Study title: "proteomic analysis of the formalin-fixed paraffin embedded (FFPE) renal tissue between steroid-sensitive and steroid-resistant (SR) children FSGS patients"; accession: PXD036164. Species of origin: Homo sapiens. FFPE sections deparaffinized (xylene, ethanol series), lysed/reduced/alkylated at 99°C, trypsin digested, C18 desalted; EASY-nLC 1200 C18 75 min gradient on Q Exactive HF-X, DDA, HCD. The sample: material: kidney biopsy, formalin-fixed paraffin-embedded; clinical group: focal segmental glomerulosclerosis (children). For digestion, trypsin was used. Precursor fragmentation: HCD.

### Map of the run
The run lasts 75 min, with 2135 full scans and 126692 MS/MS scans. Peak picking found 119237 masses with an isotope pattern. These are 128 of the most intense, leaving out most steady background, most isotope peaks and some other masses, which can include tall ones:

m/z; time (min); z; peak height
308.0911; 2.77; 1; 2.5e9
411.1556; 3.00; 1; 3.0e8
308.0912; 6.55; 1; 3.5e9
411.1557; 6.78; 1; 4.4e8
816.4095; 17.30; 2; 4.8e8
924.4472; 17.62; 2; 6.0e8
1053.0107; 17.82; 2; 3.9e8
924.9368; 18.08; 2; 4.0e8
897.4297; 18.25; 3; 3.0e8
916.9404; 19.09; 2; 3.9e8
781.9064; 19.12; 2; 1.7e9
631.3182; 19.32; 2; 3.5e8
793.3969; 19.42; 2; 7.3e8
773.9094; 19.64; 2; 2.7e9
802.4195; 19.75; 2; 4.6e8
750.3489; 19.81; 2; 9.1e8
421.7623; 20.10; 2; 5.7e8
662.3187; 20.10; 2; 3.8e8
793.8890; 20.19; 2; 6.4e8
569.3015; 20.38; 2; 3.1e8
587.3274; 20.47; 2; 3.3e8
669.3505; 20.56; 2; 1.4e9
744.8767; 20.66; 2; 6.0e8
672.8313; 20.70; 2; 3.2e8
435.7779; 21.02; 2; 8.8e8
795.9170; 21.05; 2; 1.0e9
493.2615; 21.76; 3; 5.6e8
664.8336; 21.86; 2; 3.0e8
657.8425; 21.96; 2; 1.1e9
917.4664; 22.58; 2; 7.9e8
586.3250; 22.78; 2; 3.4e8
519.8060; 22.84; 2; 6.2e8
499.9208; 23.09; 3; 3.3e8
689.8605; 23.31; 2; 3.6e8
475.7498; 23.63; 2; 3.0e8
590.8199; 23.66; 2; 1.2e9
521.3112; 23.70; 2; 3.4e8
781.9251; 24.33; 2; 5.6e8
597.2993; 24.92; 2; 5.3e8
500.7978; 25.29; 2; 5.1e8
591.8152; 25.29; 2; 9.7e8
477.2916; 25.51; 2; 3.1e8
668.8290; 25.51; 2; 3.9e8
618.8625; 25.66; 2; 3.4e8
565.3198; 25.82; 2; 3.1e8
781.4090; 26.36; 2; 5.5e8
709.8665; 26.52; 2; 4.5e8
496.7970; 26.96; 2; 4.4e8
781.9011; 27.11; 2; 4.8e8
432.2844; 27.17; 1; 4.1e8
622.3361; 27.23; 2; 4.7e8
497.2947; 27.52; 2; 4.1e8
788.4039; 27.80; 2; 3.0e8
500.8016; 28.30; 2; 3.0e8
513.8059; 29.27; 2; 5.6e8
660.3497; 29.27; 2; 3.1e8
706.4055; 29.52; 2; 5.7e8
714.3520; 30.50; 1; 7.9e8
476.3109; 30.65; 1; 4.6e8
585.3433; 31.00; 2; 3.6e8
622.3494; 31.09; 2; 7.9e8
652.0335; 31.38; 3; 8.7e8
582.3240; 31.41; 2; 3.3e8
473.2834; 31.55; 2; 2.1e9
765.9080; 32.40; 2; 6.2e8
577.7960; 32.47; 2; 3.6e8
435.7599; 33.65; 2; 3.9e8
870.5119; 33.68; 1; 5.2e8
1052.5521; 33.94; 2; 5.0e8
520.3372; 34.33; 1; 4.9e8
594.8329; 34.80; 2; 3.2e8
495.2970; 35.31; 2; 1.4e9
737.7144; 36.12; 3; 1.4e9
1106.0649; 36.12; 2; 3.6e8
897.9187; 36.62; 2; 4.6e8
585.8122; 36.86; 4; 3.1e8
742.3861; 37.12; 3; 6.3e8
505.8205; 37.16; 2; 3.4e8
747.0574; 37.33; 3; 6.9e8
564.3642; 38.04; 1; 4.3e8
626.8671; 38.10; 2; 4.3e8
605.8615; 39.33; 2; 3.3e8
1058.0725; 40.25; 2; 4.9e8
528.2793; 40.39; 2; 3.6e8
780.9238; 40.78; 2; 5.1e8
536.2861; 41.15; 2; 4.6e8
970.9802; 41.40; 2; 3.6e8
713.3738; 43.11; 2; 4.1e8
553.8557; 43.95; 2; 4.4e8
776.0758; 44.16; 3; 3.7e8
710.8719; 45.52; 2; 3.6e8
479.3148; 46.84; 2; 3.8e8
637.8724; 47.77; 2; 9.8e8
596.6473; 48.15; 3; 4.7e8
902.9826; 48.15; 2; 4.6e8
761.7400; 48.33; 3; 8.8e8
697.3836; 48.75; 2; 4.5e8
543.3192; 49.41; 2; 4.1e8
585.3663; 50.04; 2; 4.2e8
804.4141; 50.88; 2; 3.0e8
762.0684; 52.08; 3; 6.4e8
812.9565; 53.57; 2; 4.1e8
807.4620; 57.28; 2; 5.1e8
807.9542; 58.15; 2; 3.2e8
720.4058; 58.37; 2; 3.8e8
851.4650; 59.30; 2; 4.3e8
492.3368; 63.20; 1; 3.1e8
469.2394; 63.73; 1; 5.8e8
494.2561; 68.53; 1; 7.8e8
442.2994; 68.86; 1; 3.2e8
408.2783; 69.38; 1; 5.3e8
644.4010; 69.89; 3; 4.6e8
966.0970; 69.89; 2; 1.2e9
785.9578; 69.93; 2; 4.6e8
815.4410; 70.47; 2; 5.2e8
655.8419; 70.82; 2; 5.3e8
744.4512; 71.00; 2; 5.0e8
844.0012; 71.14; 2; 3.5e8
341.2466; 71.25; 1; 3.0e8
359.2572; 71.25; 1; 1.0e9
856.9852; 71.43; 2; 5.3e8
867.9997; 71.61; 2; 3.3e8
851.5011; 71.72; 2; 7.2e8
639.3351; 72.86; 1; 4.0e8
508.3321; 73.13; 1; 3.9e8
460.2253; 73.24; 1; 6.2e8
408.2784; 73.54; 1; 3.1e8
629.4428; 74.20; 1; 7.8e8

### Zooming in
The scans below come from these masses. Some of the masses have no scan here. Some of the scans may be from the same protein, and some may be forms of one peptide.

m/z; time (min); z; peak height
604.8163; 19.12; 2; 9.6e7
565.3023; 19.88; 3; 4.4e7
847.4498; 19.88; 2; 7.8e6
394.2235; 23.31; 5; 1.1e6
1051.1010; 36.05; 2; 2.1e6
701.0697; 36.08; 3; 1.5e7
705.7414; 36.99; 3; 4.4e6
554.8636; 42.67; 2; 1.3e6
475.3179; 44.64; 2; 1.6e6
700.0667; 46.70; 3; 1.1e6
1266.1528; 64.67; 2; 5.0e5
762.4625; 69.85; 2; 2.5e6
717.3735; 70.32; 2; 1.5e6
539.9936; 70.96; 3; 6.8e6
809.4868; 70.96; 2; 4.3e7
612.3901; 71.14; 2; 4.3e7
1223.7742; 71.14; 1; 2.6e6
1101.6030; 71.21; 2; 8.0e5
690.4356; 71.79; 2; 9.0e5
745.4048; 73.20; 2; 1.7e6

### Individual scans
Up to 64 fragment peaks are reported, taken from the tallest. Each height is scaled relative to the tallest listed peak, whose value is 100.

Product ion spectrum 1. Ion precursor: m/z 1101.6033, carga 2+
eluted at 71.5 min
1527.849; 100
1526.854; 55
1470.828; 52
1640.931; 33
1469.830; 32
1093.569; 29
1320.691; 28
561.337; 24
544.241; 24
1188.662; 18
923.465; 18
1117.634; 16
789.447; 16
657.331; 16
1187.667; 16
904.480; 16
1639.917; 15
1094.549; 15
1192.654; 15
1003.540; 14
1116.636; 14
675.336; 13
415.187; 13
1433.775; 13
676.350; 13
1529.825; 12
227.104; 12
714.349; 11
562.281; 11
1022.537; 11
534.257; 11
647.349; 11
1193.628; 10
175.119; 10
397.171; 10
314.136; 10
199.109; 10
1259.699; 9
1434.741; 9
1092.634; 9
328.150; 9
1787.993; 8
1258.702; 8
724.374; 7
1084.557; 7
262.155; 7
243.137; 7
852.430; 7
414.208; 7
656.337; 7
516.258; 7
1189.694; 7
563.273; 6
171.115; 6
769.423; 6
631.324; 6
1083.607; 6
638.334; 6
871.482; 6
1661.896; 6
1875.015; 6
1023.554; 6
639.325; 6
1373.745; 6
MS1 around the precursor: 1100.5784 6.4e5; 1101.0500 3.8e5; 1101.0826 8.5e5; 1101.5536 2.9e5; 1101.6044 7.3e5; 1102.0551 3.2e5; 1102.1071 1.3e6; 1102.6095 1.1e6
Ranking:
1) LEIGQDLIQVAVAQYADTVR (99%)
From: Collagen alpha-3(VI) chain (COL6A3, P12111)
Assignments:
mz,ion
175.12,y1
724.37,y6
852.43,y7
923.47,y8
1022.54,y9
1093.57,y10
1192.65,y11
1320.69,y12
1433.78,y13
1661.90,y15
243.14,b2
656.34,b6
769.42,b7
1529.83,y14-NH3

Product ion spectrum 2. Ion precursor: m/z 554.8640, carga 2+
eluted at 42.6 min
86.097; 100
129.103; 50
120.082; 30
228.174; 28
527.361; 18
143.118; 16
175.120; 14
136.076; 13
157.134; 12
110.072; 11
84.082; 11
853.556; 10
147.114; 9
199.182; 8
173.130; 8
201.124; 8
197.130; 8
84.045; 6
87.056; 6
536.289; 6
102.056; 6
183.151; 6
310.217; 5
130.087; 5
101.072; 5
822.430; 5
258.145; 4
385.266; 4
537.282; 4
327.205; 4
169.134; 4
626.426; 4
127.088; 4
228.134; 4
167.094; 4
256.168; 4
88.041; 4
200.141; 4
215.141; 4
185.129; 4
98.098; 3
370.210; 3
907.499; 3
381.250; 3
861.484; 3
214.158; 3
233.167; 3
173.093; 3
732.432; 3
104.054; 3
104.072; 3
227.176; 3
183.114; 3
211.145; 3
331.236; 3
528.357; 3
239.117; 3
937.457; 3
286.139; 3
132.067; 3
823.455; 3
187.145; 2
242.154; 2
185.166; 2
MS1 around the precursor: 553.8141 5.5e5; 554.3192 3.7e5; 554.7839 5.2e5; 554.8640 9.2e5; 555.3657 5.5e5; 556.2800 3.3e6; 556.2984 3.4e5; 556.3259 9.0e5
Ranking:
1) [Carbamidomethyl]-VVNIVPVIAK (75%)
From: Septin-9 (SEPTIN9, Q9UHD8), if the peptide is right
Assignments:
mz,ion
147.11,y1
331.24,y3
527.36,y5
626.43,y6
853.56,y8
256.17,b2
370.21,b3
130.09,y1-NH3
200.14,y2-H2O
201.12,y2-NH3
129.10,a1
228.17,a2
157.13,int IA-CO
169.13,int VP-CO
185.13,int IA
197.13,int VP
228.13,int NI
310.22,int IVP
327.21,int VNI
381.25,int PVIA
84.08,imm. K-NH3
86.10,imm. L/I
87.06,imm. N

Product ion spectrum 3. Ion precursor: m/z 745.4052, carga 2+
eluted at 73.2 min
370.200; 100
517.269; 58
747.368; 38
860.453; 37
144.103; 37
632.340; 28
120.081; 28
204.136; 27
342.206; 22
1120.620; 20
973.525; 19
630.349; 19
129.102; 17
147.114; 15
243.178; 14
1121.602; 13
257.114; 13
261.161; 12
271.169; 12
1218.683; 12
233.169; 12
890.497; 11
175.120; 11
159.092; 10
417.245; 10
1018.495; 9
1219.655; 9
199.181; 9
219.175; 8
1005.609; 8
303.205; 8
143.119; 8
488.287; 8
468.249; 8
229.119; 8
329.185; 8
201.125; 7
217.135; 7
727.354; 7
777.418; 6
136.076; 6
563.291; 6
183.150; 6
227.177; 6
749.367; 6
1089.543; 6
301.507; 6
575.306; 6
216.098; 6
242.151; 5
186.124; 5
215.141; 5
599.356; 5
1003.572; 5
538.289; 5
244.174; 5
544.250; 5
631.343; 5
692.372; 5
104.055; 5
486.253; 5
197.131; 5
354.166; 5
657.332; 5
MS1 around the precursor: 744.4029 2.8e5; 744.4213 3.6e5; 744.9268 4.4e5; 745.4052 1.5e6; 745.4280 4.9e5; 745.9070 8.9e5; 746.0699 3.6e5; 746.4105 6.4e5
Ranking:
1) [Formyl]-DIIFLLDGSANVGK (90%)
From: Collagen alpha-3(VI) chain (COL6A3, P12111)
Assignments:
mz,ion
147.11,y1
204.14,y2
303.21,y3
417.25,y4
488.29,y5
632.34,y7
747.37,y8
860.45,y9
257.11,b2
370.20,b3
517.27,b4
630.35,b5
129.10,y1-H2O
186.12,y2-H2O
229.12,a2
342.21,a3
199.18,int II-CO
216.10,int GSA
227.18,int II
233.17,int IF-CO
261.16,int IF
120.08,imm. F

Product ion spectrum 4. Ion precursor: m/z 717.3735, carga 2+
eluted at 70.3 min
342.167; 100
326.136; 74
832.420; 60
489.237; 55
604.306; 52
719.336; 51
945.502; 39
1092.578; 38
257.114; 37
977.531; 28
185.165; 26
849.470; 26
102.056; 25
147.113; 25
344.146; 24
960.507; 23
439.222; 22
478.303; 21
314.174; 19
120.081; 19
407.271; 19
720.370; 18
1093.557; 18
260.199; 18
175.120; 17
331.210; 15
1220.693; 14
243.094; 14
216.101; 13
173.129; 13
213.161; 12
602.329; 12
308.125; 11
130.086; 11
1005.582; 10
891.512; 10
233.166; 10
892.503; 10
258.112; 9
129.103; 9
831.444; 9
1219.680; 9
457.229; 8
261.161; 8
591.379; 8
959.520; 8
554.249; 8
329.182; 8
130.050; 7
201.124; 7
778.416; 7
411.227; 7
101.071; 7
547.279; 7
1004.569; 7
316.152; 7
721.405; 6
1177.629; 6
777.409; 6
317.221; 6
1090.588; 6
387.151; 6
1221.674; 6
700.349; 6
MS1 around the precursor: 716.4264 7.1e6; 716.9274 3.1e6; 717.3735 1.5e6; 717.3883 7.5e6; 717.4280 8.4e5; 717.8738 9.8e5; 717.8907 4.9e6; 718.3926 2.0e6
Ranking:
1) [Formyl]-DVVFLLDGSEGVR (85%)
From: Collagen alpha-3(VI) chain (COL6A3, P12111)
Assignments:
mz,ion
175.12,y1
331.21,y3
547.28,y5
604.31,y6
719.34,y7
832.42,y8
945.50,y9
1092.58,y10
342.17,b3
489.24,b4
314.17,a3
233.17,int FL-CO
261.16,int FL
102.06,imm. E
120.08,imm. F

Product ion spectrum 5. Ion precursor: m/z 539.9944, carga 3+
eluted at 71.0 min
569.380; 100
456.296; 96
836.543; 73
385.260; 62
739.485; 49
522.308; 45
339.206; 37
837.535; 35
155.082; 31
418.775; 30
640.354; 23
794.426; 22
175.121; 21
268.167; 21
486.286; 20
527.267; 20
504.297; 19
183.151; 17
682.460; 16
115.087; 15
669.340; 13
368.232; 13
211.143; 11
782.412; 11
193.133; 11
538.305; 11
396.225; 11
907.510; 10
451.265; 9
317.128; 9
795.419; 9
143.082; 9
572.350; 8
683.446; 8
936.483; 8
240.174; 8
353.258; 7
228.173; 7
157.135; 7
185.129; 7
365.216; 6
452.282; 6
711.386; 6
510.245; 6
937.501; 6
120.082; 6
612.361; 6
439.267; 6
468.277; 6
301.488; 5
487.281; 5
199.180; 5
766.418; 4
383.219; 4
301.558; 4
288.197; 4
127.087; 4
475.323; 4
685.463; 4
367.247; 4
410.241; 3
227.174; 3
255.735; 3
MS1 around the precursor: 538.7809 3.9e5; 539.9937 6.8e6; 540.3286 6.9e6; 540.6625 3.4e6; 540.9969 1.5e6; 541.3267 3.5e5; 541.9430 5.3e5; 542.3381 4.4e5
Ranking:
1) AAPLQGMLPGLLAPLR (99%)
From: Collagen alpha-3(VI) chain (COL6A3, P12111)
Assignments:
mz,ion
175.12,y1
385.26,y3
193.13,y3^2+
456.30,y4
569.38,y5
682.46,y6
739.49,y7
836.54,y8
418.78,y8^2+
475.32,y9^2+
143.08,b2
538.31,b6
669.34,b7
782.41,b8
936.48,b10
367.25,y3-H2O
368.23,y3-NH3
439.27,y4-NH3
115.09,a2
127.09,int PG-CO
155.08,int PG
157.14,int LA-CO
183.15,int PL-CO
185.13,int LA
199.18,int LL-CO
211.14,int PL
227.17,int LL
268.17,int LPG
317.13,int QGM
339.21,int PLQ
396.23,int PLQG
410.24,int APLQ
527.27,int PLQGM
640.35,int PLQGML

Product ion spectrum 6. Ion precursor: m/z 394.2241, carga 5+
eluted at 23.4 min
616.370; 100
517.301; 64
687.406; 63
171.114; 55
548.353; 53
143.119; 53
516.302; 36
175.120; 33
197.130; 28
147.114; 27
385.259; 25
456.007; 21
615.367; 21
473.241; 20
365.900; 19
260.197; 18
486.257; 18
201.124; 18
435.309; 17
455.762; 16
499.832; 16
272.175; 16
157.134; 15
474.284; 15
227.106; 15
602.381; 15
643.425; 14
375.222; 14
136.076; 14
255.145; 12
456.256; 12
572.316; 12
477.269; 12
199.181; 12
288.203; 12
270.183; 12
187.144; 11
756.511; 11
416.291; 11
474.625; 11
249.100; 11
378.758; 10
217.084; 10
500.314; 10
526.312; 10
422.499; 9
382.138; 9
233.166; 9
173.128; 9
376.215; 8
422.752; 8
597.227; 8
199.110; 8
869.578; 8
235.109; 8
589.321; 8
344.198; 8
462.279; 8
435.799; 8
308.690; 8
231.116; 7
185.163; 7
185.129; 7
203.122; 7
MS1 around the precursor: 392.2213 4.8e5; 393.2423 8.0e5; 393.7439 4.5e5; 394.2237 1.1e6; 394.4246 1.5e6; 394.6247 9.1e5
Ranking:
1) FDEHQSKPEILNLVK[Methyl]R (40%)
From: Collagen alpha-3(VI) chain (COL6A3, P12111), if the peptide is right
Assignments:
mz,ion
175.12,y1
416.29,y3
643.43,y5
756.51,y6
378.76,y6^2+
869.58,y7
435.31,y7^2+
548.35,y9^2+
365.90,y9^3+
235.11,a2

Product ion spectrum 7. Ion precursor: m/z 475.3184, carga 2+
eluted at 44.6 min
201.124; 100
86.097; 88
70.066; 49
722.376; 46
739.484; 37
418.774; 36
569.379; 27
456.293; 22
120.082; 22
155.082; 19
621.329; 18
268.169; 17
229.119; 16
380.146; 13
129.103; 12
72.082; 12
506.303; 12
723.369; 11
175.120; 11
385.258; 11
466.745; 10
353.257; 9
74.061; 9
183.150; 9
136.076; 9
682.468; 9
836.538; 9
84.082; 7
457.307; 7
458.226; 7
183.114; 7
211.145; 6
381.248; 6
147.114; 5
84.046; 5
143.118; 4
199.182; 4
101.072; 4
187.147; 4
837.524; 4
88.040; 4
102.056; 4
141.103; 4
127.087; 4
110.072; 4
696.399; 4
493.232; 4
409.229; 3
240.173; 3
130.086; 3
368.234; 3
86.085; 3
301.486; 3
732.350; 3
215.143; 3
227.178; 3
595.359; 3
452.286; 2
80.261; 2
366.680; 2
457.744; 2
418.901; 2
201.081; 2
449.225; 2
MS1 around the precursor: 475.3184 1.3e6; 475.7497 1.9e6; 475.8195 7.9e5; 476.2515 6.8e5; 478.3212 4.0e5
Compared with scan 5, this peptide measures about 668.34 Da lighter. Recurring here: scan 5's y1, y3, y4, y5, y6, y7, y8 and y8^2+.
Ranking:
1) LPGLLAPLR (99%)
From: Collagen alpha-3(VI) chain (COL6A3, P12111)
Assignments:
mz,ion
175.12,y1
385.26,y3
456.29,y4
569.38,y5
682.47,y6
739.48,y7
836.54,y8
418.77,y8^2+
211.15,b2
268.17,b3
381.25,b4
368.23,y3-NH3
183.15,a2
240.17,a3
353.26,a4
127.09,int PG-CO
155.08,int PG
199.18,int LL-CO
227.18,int LL
452.29,int PGLLA
70.07,imm. P
86.10,imm. L/I

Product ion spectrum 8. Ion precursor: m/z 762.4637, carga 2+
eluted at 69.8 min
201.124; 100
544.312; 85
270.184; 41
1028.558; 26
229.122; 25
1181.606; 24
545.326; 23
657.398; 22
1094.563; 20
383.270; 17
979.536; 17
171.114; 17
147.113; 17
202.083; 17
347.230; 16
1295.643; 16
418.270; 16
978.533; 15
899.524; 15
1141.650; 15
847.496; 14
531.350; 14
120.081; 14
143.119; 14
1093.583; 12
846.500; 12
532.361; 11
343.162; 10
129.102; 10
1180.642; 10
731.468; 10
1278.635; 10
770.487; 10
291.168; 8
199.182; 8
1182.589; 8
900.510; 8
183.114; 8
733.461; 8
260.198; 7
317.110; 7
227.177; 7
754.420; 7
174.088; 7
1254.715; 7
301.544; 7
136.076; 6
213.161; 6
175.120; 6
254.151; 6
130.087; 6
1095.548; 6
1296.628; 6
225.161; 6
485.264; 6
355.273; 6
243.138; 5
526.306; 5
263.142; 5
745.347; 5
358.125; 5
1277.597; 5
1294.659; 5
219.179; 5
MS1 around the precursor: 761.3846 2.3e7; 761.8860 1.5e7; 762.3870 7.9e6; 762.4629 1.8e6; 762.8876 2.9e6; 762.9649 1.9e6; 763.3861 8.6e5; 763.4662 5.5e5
Ranking:
1) GIVLLEELLPK[Formyl]GSK (90%)
From: Mitochondrial fission 1 protein (FIS1, Q9Y3D6)
Assignments:
mz,ion
147.11,y1
291.17,y3
544.31,y5
657.40,y6
770.49,y7
899.52,y8
1028.56,y9
1141.65,y10
1254.72,y11
171.11,b2
270.18,b3
383.27,b4
129.10,y1-H2O
130.09,y1-NH3
526.31,y5-H2O
143.12,a2
355.27,a4
485.26,int LLEE

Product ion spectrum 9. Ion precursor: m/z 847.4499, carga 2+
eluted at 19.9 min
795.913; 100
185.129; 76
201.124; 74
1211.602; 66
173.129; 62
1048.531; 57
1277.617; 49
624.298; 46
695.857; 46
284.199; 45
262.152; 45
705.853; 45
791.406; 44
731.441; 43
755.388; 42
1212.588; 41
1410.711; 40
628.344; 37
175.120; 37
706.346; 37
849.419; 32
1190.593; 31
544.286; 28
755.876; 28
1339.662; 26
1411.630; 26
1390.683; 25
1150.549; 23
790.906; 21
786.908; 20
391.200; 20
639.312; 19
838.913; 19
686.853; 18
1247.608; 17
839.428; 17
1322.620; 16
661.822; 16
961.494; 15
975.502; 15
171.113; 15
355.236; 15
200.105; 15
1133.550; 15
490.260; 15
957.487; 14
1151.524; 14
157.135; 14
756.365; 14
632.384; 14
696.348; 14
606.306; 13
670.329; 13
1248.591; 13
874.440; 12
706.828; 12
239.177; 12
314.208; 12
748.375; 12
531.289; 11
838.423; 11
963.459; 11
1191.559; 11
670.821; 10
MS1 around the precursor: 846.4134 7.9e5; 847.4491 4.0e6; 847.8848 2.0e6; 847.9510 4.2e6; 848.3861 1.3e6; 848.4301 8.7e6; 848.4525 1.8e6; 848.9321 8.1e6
Ranking:
1) IAVAQYSDDVK[Methyl]VESR (90%)
From: Collagen alpha-3(VI) chain (COL6A3, P12111)
Assignments:
mz,ion
175.12,y1
262.15,y2
391.20,y3
490.26,y4
632.38,y5
731.44,y6
961.49,y8
1048.53,y9
1211.60,y10
606.31,y10^2+
1339.66,y11
670.33,y11^2+
1410.71,y12
705.85,y12^2+
755.39,y13^2+
790.91,y14^2+
185.13,b2
284.20,b3
355.24,b4
963.46,b9
1322.62,y11-NH3
661.82,y11-NH3^2+
628.34,b6-H2O
157.14,a2
838.42,p-H2O^2+
171.11,int AV
200.11,int AQ

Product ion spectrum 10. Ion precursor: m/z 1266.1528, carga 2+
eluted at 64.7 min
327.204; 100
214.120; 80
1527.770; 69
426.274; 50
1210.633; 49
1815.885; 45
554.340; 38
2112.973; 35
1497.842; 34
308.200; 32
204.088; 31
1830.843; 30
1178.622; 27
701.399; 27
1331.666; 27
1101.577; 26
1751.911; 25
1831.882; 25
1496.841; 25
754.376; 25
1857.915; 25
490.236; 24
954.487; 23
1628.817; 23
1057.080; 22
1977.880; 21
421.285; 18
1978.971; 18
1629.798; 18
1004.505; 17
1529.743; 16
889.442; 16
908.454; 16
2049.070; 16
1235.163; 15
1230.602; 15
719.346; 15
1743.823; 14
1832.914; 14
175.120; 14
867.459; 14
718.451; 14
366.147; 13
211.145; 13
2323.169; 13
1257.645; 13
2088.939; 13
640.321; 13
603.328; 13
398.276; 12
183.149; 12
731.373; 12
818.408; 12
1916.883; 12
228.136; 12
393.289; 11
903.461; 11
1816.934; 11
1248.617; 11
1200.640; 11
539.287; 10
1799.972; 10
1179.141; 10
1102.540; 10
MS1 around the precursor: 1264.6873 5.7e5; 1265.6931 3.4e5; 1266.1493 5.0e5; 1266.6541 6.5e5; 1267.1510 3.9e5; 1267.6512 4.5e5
Ranking:
1) [Carbamidomethyl]-VGLVQFSDTPVTEFSLNTYQTK (75%)
From: Collagen alpha-3(VI) chain (COL6A3, P12111), if the peptide is right
Assignments:
mz,ion
539.29,y4
640.32,y5
754.38,y6
867.46,y7
954.49,y8
1230.60,y10
1331.67,y11
1527.77,y13
1628.82,y14
1743.82,y15
1830.84,y16
214.12,b2
327.20,b3
426.27,b4
554.34,b5
701.40,b6
903.46,b8
1004.51,b9
1101.58,b10
1200.64,b11
2088.94,y18-NH3
398.28,a4
1257.65,p-NH3^2+
228.14,int VQ

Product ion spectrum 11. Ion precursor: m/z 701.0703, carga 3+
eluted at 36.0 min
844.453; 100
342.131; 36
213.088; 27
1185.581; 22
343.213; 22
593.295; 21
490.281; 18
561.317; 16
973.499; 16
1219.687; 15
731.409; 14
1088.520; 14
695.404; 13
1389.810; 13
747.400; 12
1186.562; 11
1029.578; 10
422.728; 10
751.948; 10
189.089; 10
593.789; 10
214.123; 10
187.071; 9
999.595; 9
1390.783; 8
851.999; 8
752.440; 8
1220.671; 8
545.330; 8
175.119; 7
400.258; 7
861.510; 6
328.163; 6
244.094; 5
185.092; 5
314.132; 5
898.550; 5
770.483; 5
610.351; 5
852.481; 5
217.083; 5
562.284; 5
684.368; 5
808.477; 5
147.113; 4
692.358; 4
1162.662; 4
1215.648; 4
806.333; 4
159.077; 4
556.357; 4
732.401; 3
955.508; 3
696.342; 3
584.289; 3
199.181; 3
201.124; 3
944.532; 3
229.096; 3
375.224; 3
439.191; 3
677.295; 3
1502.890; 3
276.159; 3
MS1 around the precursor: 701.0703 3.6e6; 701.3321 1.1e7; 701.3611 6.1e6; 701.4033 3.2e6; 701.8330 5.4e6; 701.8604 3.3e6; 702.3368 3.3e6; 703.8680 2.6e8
Ranking:
1) VNNASLIGLGYTQTLRPGVK (99%)
From: Non-selective voltage-gated ion channel VDAC3 (VDAC3, Q9Y277)
Assignments:
mz,ion
147.11,y1
400.26,y4
556.36,y5
770.48,y7
898.55,y8
999.60,y9
1162.66,y10
1219.69,y11
610.35,y11^2+
1389.81,y13
695.40,y13^2+
1502.89,y14
751.95,y14^2+
808.48,y15^2+
852.00,y16^2+
944.53,y18^2+
328.16,b3
Looks chimeric with: DTPDEPWAFPAR (2+), giving y1 175.12, b2 217.08, y3 343.21, y4 490.28, y5 561.32, y6 747.40, y7 844.45, y8 973.50, y9 1088.52, y10 1185.58

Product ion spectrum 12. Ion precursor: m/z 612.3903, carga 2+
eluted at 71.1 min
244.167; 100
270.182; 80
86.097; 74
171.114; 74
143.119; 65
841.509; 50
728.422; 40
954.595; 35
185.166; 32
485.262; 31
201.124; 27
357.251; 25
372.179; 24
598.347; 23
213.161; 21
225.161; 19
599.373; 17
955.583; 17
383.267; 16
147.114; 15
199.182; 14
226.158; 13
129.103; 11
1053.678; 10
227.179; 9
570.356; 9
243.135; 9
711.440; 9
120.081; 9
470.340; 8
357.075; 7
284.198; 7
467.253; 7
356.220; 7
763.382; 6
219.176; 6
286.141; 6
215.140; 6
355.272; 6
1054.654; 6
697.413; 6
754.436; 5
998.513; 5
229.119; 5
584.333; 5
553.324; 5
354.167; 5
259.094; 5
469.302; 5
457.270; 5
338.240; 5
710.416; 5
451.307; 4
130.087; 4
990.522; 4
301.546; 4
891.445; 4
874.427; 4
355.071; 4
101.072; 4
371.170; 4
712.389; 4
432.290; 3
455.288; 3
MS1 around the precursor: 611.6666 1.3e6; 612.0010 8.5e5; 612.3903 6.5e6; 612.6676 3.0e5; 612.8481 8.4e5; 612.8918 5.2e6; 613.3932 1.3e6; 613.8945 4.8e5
Compared with scan 8, this peptide measures about 300.15 Da lighter. Recurring here: scan 8's b2, b3, b4 and y1. Shifted by that mass: scan 8's y5 to 244.17 (y2 here), y6 to 357.25 (y3 here), y7 to 470.34 (y4 here), y8 to 599.37 (y5 here), y9 to 728.42 (y6 here).
Ranking:
1) GIVLLEELLPK (99%)
From: Mitochondrial fission 1 protein (FIS1, Q9Y3D6)
Assignments:
mz,ion
147.11,y1
244.17,y2
357.25,y3
470.34,y4
599.37,y5
728.42,y6
841.51,y7
954.60,y8
171.11,b2
270.18,b3
383.27,b4
754.44,b7
129.10,y1-H2O
130.09,y1-NH3
226.16,y2-H2O
710.42,y6-H2O
143.12,a2
355.27,a4
185.17,int IV-CO
213.16,int IV
215.14,int LE-CO
243.14,int LE
259.09,int EE
354.17,int LEE-H2O
356.22,int LLE
372.18,int LEE
455.29,int VLLE
485.26,int LLEE
86.10,imm. L/I

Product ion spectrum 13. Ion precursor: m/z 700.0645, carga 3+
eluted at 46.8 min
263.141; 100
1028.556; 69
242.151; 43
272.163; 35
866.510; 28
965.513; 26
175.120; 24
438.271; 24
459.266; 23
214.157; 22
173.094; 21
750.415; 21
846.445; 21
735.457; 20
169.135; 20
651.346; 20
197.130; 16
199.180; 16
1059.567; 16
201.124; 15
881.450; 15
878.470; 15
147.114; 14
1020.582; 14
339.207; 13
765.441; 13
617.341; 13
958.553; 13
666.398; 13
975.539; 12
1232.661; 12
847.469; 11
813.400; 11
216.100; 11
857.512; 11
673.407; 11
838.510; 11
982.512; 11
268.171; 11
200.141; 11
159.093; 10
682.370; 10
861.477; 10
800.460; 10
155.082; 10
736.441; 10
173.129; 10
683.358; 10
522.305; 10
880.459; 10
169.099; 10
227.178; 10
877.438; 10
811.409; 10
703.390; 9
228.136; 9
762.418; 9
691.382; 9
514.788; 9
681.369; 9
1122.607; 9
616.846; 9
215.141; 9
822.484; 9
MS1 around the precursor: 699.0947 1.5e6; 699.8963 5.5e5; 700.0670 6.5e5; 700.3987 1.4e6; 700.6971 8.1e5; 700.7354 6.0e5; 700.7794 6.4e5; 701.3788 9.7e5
Ranking:
1) LLRPGEVTPGLSQVEYALR (99%)
From: Xaa-Pro aminopeptidase 3 (XPNPEP3, Q9NQH7)
Assignments:
mz,ion
175.12,y1
522.31,y4
651.35,y5
750.42,y6
878.47,y7
965.51,y8
1232.66,y11
616.85,y11^2+
227.18,b2
666.40,b6
866.51,b8
1020.58,b10
861.48,b16-H2O^2+
199.18,a2
838.51,a8

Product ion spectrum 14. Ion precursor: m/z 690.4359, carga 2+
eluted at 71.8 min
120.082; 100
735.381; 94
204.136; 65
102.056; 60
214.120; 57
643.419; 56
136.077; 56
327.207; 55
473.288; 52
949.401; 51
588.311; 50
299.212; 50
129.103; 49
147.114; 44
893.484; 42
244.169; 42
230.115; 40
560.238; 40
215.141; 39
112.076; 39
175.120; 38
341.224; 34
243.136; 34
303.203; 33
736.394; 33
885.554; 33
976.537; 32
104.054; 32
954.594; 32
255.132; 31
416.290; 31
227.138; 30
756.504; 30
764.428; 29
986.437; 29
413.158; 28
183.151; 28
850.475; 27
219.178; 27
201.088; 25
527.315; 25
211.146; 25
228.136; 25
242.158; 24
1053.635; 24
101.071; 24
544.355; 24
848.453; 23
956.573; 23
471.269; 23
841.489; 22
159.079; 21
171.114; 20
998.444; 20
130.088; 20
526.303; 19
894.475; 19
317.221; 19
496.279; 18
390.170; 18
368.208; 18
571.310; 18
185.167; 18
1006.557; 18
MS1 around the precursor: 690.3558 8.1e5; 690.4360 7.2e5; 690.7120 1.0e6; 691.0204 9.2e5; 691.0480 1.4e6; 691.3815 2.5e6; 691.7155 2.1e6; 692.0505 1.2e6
Compared with scan 12, the neutral mass is about 156.09 Da heavier. Recurring here: that scan's y1, y2, y7 and y8. Moved by the same mass: that scan's b2 to 327.21 (b3 here).
Ranking:
1) K[Formyl]GIVLLEELLPK (90%)
From: Mitochondrial fission 1 protein (FIS1, Q9Y3D6)
Assignments:
mz,ion
147.11,y1
244.17,y2
841.49,y7
954.59,y8
1053.64,y9
214.12,b2
327.21,b3
130.09,y1-NH3
227.14,y2-NH3
893.48,b8-NH3
129.10,a1
299.21,a3
102.06,imm. E

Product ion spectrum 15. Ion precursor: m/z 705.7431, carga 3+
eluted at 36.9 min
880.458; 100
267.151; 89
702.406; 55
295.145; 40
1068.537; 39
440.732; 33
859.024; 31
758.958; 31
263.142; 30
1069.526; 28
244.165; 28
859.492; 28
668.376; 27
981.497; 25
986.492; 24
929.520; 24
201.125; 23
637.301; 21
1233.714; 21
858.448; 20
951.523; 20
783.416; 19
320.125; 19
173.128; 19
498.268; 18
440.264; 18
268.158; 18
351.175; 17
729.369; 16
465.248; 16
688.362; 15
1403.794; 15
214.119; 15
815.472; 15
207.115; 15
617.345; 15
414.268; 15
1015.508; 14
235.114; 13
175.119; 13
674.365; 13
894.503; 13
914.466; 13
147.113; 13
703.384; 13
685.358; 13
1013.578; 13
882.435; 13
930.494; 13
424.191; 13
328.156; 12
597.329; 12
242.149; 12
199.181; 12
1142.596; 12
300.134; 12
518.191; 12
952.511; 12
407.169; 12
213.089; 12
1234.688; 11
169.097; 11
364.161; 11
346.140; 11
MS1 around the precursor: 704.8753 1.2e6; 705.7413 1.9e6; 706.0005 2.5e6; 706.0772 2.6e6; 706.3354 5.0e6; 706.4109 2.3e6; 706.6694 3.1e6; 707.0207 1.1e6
Ranking:
1) VNNASLIGLGYTQTLR[Methyl]PGVK (15%)
2) VNNASLIGLGYTQTLRPGVK[Methyl] (10%)
From: Non-selective voltage-gated ion channel VDAC3 (VDAC3, Q9Y277), if the peptide is right
Assignments under the best match:
mz,ion
147.11,y1
1233.71,y11
617.35,y11^2+
1403.79,y13
702.41,y13^2+
758.96,y14^2+
815.47,y15^2+
214.12,b2
328.16,b3

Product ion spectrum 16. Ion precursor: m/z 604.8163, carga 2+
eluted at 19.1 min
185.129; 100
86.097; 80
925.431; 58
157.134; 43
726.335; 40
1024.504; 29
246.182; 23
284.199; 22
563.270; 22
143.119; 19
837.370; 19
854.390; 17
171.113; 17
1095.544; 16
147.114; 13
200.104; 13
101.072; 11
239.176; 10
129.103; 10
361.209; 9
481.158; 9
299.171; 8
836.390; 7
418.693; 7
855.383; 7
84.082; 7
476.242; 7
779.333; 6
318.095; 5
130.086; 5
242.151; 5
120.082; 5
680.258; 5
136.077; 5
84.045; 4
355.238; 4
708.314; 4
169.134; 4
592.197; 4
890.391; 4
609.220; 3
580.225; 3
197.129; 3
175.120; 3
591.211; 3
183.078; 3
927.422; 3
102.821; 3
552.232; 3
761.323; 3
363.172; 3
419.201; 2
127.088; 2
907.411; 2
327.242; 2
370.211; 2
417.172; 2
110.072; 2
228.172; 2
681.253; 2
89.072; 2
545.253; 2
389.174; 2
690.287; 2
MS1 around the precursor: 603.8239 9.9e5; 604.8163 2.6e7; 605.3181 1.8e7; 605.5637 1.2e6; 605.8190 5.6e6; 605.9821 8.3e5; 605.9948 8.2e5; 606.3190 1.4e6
Against scan 9, this peptide measures about 485.27 Da lighter. The peaks in common include scan 9's b2, b3 and b4. Moved by the same mass: that scan's y5 to 147.11 (y1 here), y9 to 563.27 (y5 here), y10 to 726.34 (y6 here), y11 to 854.39 (y7 here), y12 to 925.43 (y8 here).
Ranking:
1) IAVAQYSDDVK (99%)
From: Collagen alpha-3(VI) chain (COL6A3, P12111)
Assignments:
mz,ion
147.11,y1
246.18,y2
361.21,y3
476.24,y4
563.27,y5
726.34,y6
854.39,y7
925.43,y8
1024.50,y9
1095.54,y10
185.13,b2
284.20,b3
355.24,b4
129.10,y1-H2O
130.09,y1-NH3
228.17,y2-H2O
545.25,y5-H2O
708.31,y6-H2O
836.39,y7-H2O
837.37,y7-NH3
418.69,y7-H2O^2+
907.41,y8-H2O
157.13,a2
327.24,a4
143.12,int AV-CO
171.11,int AV
200.10,int AQ
242.15,int AVA
299.17,int VAQ
318.10,int SDD
370.21,int AVAQ
481.16,int YSDD
84.05,imm. Q-NH3
84.08,imm. K-NH3
86.10,imm. L/I
101.07,imm. Q
136.08,imm. Y

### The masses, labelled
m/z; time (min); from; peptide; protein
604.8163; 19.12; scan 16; IAVAQYSDDVK; COL6A3
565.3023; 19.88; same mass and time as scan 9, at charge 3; IAVAQYSDDVK[Methyl]VESR; COL6A3
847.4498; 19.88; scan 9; IAVAQYSDDVK[Methyl]VESR; COL6A3
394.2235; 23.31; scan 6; FDEHQSKPEILNLVK[Methyl]R (only a guess); COL6A3, if the peptide is right
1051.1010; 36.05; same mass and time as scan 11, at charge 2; VNNASLIGLGYTQTLRPGVK; VDAC3
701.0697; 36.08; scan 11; VNNASLIGLGYTQTLRPGVK; VDAC3
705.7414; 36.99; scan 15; VNNASLIGLGYTQTLR[Methyl]PGVK (only a guess); VDAC3, if the peptide is right
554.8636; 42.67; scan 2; [Carbamidomethyl]-VVNIVPVIAK (uncertain); SEPTIN9, if the peptide is right
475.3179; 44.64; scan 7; LPGLLAPLR; COL6A3
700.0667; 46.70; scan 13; LLRPGEVTPGLSQVEYALR; XPNPEP3
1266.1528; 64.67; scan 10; [Carbamidomethyl]-VGLVQFSDTPVTEFSLNTYQTK (uncertain); COL6A3, if the peptide is right
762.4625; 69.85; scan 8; GIVLLEELLPK[Formyl]GSK; FIS1
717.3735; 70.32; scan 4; [Formyl]-DVVFLLDGSEGVR; COL6A3
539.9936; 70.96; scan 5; AAPLQGMLPGLLAPLR; COL6A3
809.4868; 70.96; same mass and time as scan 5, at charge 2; AAPLQGMLPGLLAPLR; COL6A3
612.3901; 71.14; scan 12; GIVLLEELLPK; FIS1
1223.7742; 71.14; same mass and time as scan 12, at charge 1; GIVLLEELLPK; FIS1
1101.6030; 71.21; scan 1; LEIGQDLIQVAVAQYADTVR; COL6A3
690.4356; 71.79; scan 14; K[Formyl]GIVLLEELLPK; FIS1
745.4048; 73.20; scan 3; [Formyl]-DIIFLLDGSANVGK; COL6A3

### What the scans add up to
- Scans 1, 3, 4, 5, 7, 9 and 16: 7 peptides of Collagen alpha-3(VI) chain (COL6A3, P12111). These scans cover residues 475-494, 610-625, 639-652, 875-889 and 1029-1041 of its 3177 residues. Scans 6 and 10 may belong here too.
- Scans 8, 12 and 14: 3 peptides of Mitochondrial fission 1 protein (FIS1, Q9Y3D6). These scans cover residues 53-67 of its 152 residues.